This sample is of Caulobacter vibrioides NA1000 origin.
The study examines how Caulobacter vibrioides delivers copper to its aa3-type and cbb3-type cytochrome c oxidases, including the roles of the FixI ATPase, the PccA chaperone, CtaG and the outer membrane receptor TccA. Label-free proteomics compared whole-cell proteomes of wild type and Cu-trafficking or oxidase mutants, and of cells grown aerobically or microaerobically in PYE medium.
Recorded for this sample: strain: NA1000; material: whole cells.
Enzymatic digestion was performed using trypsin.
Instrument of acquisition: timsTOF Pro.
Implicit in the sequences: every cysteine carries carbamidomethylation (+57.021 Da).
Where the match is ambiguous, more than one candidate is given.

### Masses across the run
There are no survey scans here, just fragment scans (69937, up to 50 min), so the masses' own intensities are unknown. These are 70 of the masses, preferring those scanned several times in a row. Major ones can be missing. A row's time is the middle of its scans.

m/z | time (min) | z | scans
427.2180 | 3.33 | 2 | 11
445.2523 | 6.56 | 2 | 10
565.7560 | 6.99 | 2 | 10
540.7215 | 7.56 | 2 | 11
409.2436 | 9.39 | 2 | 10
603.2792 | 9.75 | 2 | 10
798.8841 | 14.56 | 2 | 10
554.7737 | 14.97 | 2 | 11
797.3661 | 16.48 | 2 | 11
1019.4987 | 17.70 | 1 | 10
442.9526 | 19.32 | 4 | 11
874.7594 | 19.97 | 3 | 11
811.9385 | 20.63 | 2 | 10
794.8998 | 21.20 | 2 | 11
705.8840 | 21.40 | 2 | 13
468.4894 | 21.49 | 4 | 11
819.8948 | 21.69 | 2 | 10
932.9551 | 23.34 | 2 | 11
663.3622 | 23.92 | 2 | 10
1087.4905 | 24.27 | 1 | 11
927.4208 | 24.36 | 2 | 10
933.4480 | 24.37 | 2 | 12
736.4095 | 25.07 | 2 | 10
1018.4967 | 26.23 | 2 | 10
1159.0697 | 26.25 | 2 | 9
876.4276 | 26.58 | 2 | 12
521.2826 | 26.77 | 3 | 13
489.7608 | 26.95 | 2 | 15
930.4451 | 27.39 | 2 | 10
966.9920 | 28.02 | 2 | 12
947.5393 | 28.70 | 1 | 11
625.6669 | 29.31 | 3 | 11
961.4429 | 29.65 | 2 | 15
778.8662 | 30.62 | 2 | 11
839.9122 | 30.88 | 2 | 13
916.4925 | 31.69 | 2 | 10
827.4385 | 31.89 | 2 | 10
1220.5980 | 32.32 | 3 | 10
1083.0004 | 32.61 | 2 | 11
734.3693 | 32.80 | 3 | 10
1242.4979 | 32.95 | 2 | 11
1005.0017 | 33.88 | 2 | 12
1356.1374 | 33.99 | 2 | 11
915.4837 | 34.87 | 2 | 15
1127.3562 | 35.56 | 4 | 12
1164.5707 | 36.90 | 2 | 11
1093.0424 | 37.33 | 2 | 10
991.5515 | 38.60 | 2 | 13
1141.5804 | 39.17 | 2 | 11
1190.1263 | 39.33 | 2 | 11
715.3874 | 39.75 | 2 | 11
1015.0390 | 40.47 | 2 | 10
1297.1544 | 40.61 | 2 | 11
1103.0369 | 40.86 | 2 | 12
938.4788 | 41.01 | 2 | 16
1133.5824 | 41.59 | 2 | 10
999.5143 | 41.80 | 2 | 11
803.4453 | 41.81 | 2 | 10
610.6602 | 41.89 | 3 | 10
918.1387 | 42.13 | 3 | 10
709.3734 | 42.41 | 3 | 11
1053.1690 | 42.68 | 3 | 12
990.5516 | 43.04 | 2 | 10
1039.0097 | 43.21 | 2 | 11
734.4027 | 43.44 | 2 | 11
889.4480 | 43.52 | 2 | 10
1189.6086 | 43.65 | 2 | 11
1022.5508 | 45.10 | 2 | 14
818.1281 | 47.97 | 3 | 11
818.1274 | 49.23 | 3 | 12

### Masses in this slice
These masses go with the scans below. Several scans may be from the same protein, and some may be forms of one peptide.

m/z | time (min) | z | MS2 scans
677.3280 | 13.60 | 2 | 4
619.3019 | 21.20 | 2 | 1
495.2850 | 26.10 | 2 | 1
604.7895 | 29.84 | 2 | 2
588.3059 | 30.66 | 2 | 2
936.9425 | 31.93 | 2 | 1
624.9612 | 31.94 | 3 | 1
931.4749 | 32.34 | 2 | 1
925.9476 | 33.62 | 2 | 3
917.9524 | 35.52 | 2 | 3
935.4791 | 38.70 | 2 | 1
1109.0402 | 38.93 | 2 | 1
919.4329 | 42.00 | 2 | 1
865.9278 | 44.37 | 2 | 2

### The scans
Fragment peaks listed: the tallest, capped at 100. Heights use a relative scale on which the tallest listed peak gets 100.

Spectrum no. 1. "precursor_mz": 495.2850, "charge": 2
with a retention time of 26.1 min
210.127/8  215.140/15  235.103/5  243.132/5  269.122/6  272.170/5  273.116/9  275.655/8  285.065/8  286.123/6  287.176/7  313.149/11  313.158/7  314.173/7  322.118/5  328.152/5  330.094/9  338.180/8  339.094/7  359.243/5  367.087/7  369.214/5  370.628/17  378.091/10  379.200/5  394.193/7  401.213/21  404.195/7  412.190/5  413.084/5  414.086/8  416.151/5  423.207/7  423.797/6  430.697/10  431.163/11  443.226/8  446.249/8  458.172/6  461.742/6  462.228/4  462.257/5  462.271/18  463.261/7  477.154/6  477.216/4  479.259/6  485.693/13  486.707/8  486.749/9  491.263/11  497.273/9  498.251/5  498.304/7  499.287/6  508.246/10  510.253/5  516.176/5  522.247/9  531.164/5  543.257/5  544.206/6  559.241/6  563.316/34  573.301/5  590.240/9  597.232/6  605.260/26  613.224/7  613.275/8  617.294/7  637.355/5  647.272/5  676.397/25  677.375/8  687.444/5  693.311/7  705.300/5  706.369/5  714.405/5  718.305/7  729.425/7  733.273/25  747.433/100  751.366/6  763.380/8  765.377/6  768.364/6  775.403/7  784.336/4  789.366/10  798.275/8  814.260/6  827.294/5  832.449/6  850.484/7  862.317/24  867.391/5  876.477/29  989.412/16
Putative peptide: IEALTTSVR
Confidence in the match: 99%
Source protein: FecR family protein (CCNA_02791, A0A0H3CBH1)
Ions assigned:
- a2, 215.140
- b2, 243.132
- b3, 314.173
- y4, 462.271
- y5, 563.316
- y6, 676.397
- y7-H2O, 729.425
- y7, 747.433
- y8, 876.477

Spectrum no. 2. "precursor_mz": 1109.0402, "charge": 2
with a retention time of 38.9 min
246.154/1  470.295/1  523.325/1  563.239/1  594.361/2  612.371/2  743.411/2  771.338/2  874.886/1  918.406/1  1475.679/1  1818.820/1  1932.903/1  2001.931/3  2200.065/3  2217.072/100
Putative peptide: TLALAAAMGNSGQIFAHDSDAR
Confidence in the match: 90%
Source protein: tRNA/rRNA methyltransferase (CCNA_01691, A0A0H3C8K3)
Ions assigned:
- y2, 246.154
- b5, 470.295
- b6-H2O, 523.325
- y5, 563.239
- b7-H2O, 594.361
- b7, 612.371
- b8, 743.411
- y7, 771.338
- y8, 918.406
- y18, 1818.820
- parent, 2217.072

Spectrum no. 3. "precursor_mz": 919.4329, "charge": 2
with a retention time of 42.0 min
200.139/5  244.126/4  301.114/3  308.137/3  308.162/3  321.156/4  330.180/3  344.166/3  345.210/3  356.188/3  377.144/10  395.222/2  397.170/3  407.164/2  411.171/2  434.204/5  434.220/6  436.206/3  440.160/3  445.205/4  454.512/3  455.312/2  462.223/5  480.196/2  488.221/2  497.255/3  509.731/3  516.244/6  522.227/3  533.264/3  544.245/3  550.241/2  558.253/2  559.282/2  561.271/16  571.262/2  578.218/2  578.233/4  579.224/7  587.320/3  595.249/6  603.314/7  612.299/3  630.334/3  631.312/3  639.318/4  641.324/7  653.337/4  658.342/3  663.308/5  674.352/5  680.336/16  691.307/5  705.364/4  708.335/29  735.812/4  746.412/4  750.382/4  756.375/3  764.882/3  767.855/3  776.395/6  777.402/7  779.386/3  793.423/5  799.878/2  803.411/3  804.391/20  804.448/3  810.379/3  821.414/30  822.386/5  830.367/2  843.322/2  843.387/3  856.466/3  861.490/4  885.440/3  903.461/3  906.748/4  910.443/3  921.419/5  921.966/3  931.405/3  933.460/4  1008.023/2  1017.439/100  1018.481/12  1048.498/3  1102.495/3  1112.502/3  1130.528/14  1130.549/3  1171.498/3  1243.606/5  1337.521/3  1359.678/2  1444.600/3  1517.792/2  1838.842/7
Putative peptide: AFFDNLLPENDQMQR
Confidence in the match: 90%
Source protein: HipA-related phosphatidylinositol 3/4-kinase (CCNA_02821, A0A0H3CA27)
Ions assigned:
- FDN internal, 377.144
- y3, 434.220
- b5-NH3, 578.218
- b5, 595.249
- a6, 680.336
- b6-NH3, 691.307
- b6, 708.335
- a7, 793.423
- b7-H2O, 803.411
- b7-NH3, 804.391
- y13++, 810.379
- b7, 821.414
- y8, 1017.439
- y9-H2O, 1112.502
- y9, 1130.528
- y10, 1243.606

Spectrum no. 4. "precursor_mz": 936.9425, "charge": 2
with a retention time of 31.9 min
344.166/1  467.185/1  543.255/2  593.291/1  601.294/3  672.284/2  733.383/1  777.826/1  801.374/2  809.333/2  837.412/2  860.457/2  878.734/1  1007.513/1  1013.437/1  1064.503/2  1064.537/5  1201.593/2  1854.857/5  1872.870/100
Putative peptide: AEAAAEEHGFGALTDVER
Confidence in the match: 90%
Source protein: tRNA/rRNA methyltransferase (CCNA_01691, A0A0H3C8K3)
Ions assigned:
- y11++, 601.294
- b7, 672.284
- y15++, 801.374
- b8, 809.333
- y8, 860.457
- y9, 1007.513
- b10, 1013.437
- y10, 1064.537
- y11, 1201.593
- parent, 1872.870

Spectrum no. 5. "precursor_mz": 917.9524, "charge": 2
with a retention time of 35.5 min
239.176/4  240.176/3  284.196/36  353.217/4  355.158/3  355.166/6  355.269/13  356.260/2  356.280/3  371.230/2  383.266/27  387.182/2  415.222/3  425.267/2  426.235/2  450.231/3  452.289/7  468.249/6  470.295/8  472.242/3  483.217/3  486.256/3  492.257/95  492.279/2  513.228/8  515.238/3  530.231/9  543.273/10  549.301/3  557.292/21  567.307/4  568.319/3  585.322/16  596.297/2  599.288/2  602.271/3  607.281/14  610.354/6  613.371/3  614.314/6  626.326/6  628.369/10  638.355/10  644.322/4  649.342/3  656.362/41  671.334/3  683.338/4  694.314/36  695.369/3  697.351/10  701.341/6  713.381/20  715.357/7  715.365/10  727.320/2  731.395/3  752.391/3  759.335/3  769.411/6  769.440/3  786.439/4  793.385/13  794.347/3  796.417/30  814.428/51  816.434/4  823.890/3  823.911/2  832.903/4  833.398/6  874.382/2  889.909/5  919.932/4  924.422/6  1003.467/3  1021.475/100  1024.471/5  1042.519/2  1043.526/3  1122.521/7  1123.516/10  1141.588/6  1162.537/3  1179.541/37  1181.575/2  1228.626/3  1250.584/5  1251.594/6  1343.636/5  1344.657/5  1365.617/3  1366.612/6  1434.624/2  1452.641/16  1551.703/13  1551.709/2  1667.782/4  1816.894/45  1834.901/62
Putative peptide: VALVSDAGTPMVSDPGYR
Confidence in the match: 99%
Source protein: Ribosomal RNA small subunit methyltransferase I (rsmI, A0A0H3C5A7)
Ions assigned:
- b3, 284.196
- a4, 355.269
- ALVS internal, 371.230
- b4, 383.266
- b5-H2O, 452.289
- b5, 470.295
- y4, 492.257
- b6-H2O, 567.307
- b6, 585.322
- y5, 607.281
- a7, 628.369
- b7-H2O, 638.355
- b7, 656.362
- y6, 694.314
- b8-H2O, 695.369
- b8, 713.381
- a9, 786.439
- y7, 793.385
- b9-H2O, 796.417
- b9, 814.428
- y16-H2O++, 823.890
- y16++, 832.903
- y16++ isotope, 833.398
- y8, 924.422
- y9-H2O, 1003.467
- y9, 1021.475
- b11, 1042.519
- b11 isotope, 1043.526
- y10, 1122.521
- b12, 1141.588
- y11, 1179.541
- b13, 1228.626
- y12, 1250.584
- y12 isotope, 1251.594
- b14, 1343.636
- y13, 1365.617
- y14-H2O, 1434.624
- y14, 1452.641
- y15, 1551.709
- parent, 1834.901

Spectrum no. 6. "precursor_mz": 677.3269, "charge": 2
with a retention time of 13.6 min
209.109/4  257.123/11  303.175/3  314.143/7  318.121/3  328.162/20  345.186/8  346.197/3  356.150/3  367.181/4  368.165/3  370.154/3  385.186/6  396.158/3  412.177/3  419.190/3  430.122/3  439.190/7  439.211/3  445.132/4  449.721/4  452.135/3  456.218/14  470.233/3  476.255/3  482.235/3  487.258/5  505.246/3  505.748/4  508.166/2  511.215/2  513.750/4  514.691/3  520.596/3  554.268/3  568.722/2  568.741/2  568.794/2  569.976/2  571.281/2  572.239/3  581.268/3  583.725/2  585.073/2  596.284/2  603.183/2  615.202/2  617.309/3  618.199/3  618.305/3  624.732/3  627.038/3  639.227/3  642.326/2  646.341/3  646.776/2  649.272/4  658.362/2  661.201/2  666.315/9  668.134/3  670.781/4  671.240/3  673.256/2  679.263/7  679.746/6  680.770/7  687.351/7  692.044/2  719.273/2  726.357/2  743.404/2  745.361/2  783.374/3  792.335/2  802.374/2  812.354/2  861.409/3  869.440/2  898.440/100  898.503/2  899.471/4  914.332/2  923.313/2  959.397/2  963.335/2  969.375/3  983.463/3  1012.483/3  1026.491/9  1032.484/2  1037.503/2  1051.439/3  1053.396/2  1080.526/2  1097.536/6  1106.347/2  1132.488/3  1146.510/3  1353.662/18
Putative peptide: AANAQPGGAEPSGAR
Confidence in the match: 90%
Source protein: FecR family protein (CCNA_02791, A0A0H3CBH1)
Ions assigned:
- b3, 257.123
- y3, 303.175
- NAQ internal, 314.143
- b4, 328.162
- b5-NH3, 439.190
- y10++, 449.721
- b5, 456.218
- y5-NH3, 470.233
- y5, 487.258
- y11++, 513.750
- y7, 687.351
- y8-H2O, 726.357
- y9-H2O, 783.374
- y10, 898.440
- y11, 1026.491
- y12, 1097.536

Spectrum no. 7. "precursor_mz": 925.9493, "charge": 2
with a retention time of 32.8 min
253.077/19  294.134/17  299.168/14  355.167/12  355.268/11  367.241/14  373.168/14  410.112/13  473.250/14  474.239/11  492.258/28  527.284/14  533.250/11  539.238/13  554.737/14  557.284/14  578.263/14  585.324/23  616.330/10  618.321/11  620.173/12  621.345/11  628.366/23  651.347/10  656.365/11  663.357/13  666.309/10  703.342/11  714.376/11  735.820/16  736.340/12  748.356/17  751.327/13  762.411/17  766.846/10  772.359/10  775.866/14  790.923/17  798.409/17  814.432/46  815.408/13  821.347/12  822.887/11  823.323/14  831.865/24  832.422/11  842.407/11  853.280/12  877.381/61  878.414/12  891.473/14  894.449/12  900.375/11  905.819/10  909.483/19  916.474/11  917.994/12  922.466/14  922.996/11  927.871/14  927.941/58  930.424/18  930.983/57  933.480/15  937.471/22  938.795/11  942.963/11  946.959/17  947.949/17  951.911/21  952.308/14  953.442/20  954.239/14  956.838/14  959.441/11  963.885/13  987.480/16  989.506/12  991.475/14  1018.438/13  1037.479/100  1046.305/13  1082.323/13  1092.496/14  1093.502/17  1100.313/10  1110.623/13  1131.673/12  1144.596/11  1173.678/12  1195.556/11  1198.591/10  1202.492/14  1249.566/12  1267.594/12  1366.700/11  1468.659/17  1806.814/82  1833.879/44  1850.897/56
Relative to scan 5, this peptide measures about 15.99 Da heavier. The peaks in common include scan 5's b6, b7, b9 and y4. Moved by the same mass: that scan's y9 to 1037.479, y11 to 1195.556, y14 to 1468.659.
Putative peptide: VALVSDAGTPM[+15.9949]VSDPGYR
Confidence in the match: 90%
Source protein: Ribosomal RNA small subunit methyltransferase I (rsmI, A0A0H3C5A7)
Ions assigned:
- y4, 492.258
- b6, 585.324
- a7, 628.366
- b7, 656.365
- b9, 814.432
- y9, 1037.479
- y11, 1195.556
- y12-NH3, 1249.566
- y14, 1468.659
- parent, 1850.897

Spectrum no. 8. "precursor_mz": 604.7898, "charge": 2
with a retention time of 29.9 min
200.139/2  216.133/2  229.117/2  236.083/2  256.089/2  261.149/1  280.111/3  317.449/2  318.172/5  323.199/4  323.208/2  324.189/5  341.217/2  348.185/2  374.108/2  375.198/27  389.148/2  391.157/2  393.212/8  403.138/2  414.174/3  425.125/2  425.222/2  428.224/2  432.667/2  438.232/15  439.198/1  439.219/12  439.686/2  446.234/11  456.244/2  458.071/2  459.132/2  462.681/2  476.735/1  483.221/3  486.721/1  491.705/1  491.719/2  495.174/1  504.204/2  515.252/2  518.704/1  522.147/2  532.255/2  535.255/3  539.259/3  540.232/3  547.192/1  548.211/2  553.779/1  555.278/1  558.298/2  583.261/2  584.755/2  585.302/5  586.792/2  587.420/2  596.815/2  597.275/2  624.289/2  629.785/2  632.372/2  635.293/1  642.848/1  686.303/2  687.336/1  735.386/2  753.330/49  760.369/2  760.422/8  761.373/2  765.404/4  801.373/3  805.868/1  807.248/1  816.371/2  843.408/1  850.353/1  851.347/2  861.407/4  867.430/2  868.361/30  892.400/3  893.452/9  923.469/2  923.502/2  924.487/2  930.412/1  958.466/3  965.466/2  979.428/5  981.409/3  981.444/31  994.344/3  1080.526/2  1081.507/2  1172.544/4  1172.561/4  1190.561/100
Putative peptide: QVLDFCAGGGGK
Confidence in the match: 99%
Source protein: tRNA/rRNA methyltransferase (CCNA_01691, A0A0H3C8K3)
Ions assigned:
- a2, 200.139
- LD internal, 229.117
- y4, 318.172
- b3-H2O, 323.208
- b3-NH3, 324.189
- b3, 341.217
- y5, 375.198
- b4-H2O, 438.232
- b4-NH3, 439.219
- y6, 446.234
- b4, 456.244
- b5-H2O, 585.302
- y8, 753.330
- b7-H2O, 816.371
- y9-H2O, 850.353
- y9, 868.361
- b9-H2O, 930.412
- y10, 981.444

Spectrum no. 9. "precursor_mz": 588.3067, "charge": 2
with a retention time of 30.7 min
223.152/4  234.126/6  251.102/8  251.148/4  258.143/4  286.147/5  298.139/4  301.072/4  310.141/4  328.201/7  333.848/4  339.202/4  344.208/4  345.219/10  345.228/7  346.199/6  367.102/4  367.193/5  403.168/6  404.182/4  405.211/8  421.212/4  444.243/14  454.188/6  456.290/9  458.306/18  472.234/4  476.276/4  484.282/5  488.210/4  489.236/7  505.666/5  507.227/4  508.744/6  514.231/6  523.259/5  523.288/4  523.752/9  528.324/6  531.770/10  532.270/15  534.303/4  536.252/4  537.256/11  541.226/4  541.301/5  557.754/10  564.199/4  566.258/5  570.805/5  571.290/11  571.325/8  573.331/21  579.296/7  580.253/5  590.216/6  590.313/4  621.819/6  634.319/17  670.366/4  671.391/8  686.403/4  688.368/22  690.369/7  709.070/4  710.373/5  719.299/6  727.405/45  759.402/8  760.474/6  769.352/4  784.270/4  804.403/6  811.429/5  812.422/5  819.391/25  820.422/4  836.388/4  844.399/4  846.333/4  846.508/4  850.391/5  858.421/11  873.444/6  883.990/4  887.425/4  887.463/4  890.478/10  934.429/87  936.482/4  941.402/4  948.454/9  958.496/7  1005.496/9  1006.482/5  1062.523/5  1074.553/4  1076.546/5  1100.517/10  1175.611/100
Putative peptide: LKDMDDLIGR
Confidence in the match: 99%
Source protein: HipA-related phosphatidylinositol 3/4-kinase (CCNA_02821, A0A0H3CA27)
Ions assigned:
- y3-NH3, 328.201
- b3-H2O, 339.202
- y3, 345.228
- y4, 458.306
- y9-NH3++, 523.259
- y9++, 531.770
- y5, 573.331
- parent-H2O++, 579.296
- y6, 688.368
- y7, 819.391
- y8, 934.429
- y9, 1062.523
- parent, 1175.611

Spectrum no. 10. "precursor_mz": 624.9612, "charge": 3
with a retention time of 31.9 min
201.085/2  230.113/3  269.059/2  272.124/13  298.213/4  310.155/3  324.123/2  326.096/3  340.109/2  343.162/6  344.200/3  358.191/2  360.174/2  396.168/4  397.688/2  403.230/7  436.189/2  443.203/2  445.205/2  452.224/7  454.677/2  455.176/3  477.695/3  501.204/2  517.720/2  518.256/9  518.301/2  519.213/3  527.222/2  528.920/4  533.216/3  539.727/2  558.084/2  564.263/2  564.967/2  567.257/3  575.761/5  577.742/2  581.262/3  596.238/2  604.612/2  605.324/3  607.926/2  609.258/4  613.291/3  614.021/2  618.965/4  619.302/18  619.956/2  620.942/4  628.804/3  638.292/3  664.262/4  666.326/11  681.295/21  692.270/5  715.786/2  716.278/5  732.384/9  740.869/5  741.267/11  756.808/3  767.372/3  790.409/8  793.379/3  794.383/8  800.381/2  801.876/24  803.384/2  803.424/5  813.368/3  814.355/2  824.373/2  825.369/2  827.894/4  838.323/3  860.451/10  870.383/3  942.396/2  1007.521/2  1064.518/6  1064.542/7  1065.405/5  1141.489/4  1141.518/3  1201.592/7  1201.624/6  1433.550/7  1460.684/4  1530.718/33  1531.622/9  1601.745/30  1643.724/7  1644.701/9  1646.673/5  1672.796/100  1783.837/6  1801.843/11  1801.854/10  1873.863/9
Same neutral mass as scan 4, in a different charge state and at about the same time. Shared peaks include that scan's y8, y9, y10 and y11.
Putative peptide: AEAAAEEHGFGALTDVER
Confidence in the match: 99%
Source protein: tRNA/rRNA methyltransferase (CCNA_01691, A0A0H3C8K3)
Ions assigned:
- b2, 201.085
- b3, 272.124
- y5++, 310.155
- b4, 343.162
- y6-NH3++, 358.191
- b8-H2O++, 396.168
- y3, 403.230
- y4, 518.256
- parent-H2O+++, 618.965
- y5, 619.302
- y6, 732.384
- y7, 803.424
- y16-H2O++, 827.894
- y8, 860.451
- y9, 1007.521
- y10, 1064.542
- b12, 1141.489
- y11, 1201.592
- y14, 1530.718
- y15, 1601.745
- y16, 1672.796
- y17-H2O, 1783.837
- y17, 1801.843

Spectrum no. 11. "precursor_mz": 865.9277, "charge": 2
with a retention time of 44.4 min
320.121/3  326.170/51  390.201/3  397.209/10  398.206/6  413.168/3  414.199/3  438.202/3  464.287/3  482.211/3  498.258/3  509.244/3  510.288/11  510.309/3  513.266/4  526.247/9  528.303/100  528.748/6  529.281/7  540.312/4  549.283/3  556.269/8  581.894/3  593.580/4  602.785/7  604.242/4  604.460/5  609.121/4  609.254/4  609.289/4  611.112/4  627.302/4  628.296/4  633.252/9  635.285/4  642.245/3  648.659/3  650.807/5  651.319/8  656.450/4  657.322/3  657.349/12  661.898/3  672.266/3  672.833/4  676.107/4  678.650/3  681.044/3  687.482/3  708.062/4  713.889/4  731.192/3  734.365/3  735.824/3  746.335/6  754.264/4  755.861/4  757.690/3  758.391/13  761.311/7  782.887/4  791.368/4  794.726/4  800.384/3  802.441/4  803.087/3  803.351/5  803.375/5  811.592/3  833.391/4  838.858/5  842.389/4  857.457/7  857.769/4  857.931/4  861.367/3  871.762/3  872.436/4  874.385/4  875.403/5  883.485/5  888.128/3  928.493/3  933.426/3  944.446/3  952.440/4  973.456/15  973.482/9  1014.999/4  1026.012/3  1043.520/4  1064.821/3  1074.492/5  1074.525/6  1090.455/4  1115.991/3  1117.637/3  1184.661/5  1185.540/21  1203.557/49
Putative peptide: IPEDAGYGAVTEPLDAL
Confidence in the match: 90%
Source protein: Hydrolase, nudix family (CCNA_02407, A0A0H3CAK3)
Ions assigned:
- PLD internal, 326.170
- PLDA internal, 397.209
- PEDA internal, 413.168
- y5-H2O, 510.288
- b5, 526.247
- y5, 528.303
- PEDAGY internal, 633.252
- y6, 657.349
- b7, 746.335
- y7, 758.391
- b8, 803.351
- y8, 857.457
- b9, 874.385
- y9, 928.493
- b10, 973.456
- b11, 1074.525
- b12-H2O, 1185.540
- b12, 1203.557

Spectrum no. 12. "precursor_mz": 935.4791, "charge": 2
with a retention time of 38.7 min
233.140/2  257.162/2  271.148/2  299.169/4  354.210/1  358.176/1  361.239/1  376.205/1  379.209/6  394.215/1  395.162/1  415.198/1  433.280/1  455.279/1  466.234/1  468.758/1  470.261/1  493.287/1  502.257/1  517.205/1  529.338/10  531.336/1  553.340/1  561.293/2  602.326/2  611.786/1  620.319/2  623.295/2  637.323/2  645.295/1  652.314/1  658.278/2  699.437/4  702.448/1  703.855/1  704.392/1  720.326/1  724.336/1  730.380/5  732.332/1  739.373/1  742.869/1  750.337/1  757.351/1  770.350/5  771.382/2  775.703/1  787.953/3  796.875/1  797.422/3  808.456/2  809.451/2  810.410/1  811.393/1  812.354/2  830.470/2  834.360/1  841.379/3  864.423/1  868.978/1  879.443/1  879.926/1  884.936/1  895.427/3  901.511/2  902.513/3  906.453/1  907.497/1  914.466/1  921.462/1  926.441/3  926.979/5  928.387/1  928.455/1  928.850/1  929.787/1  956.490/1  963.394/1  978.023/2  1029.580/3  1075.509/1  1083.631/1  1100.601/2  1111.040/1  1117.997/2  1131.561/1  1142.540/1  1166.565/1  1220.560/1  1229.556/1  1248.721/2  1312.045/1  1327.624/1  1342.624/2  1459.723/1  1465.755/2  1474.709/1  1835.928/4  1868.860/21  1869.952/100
Putative peptide: LHQEDFAQAMGLPATLK
Confidence in the match: 99%
Source protein: HipA-related phosphatidylinositol 3/4-kinase (CCNA_02821, A0A0H3CA27)
Ions assigned:
- b2-H2O, 233.140
- y3, 361.239
- b3, 379.209
- y5, 529.338
- y7, 699.437
- b6, 770.350
- b15-H2O++, 796.875
- y15++, 810.410
- y8, 830.470
- b7, 841.379
- y9, 901.511
- parent-NH3++, 926.979
- y10, 1029.580
- y11, 1100.601
- y14-NH3, 1474.709
- parent, 1869.952

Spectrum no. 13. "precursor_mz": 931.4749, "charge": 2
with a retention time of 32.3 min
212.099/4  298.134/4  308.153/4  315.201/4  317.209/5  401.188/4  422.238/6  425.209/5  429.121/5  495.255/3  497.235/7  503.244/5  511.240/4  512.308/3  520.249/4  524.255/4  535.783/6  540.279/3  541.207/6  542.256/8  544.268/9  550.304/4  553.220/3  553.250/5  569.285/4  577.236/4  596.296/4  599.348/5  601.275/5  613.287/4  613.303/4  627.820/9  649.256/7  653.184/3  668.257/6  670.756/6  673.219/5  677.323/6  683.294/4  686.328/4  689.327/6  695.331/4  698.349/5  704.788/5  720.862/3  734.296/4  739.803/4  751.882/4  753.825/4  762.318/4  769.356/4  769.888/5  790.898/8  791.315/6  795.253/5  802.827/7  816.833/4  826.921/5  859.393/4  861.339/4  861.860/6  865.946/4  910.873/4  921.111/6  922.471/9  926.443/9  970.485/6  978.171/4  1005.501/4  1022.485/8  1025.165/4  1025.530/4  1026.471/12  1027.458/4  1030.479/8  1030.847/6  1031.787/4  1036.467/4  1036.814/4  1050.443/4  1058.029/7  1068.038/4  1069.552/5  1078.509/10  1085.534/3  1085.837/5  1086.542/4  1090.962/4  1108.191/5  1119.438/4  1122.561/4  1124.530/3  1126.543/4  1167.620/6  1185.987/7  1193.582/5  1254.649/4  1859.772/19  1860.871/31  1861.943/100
Putative peptide: no reliable match

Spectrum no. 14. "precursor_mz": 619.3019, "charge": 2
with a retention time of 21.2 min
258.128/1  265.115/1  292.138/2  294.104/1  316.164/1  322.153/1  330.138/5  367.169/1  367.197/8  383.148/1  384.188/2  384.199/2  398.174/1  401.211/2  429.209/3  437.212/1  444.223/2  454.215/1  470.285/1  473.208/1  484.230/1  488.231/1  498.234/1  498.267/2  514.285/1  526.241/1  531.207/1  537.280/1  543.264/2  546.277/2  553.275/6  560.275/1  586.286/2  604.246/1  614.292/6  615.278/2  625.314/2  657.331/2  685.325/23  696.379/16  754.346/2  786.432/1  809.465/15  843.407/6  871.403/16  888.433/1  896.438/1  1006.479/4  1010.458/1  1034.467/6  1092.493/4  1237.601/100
Putative peptide: ARDEAAAWYGK
Confidence in the match: 99%
Source protein: FecR family protein (CCNA_02791, A0A0H3CBH1)
Ions assigned:
- y3, 367.197
- y4, 553.275
- b6, 614.292
- a7, 657.331
- b7, 685.325
- a8, 843.407
- b8, 871.403
- a9, 1006.479
- y9, 1010.458
- b9, 1034.467
- parent, 1237.601

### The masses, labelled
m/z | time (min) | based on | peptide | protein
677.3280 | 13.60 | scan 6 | AANAQPGGAEPSGAR | FecR family protein (A0A0H3CBH1)
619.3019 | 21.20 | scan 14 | ARDEAAAWYGK | FecR family protein (A0A0H3CBH1)
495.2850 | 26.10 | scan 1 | IEALTTSVR | FecR family protein (A0A0H3CBH1)
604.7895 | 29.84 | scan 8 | QVLDFCAGGGGK | tRNA/rRNA methyltransferase (A0A0H3C8K3)
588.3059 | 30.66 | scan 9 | LKDMDDLIGR | HipA-related phosphatidylinositol 3/4-kinase (A0A0H3CA27)
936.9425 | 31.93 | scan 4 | AEAAAEEHGFGALTDVER | tRNA/rRNA methyltransferase (A0A0H3C8K3)
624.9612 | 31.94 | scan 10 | AEAAAEEHGFGALTDVER | tRNA/rRNA methyltransferase (A0A0H3C8K3)
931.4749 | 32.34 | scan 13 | unknown | -
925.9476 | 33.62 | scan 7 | VALVSDAGTPM[+15.9949]VSDPGYR | rsmI
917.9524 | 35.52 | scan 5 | VALVSDAGTPMVSDPGYR | rsmI
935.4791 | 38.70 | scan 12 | LHQEDFAQAMGLPATLK | HipA-related phosphatidylinositol 3/4-kinase (A0A0H3CA27)
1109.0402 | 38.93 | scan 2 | TLALAAAMGNSGQIFAHDSDAR | tRNA/rRNA methyltransferase (A0A0H3C8K3)
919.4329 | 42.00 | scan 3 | AFFDNLLPENDQMQR | HipA-related phosphatidylinositol 3/4-kinase (A0A0H3CA27)
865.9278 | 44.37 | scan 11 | IPEDAGYGAVTEPLDAL | Hydrolase, nudix family (A0A0H3CAK3)

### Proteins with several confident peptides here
- Scans 1, 6 and 14: 3 peptides of FecR family protein (CCNA_02791, A0A0H3CBH1). These scans cover residues 8-22, 26-36 and 66-74 of its 357 residues.
- Scans 2, 4, 8 and 10: 3 peptides of tRNA/rRNA methyltransferase (CCNA_01691, A0A0H3C8K3). These scans cover residues 89-106 and 234-267 of its 425 residues.
- Scans 3, 9 and 12: 3 peptides of HipA-related phosphatidylinositol 3/4-kinase (CCNA_02821, A0A0H3CA27). These scans cover residues 63-77, 245-261 and 404-413 of its 444 residues.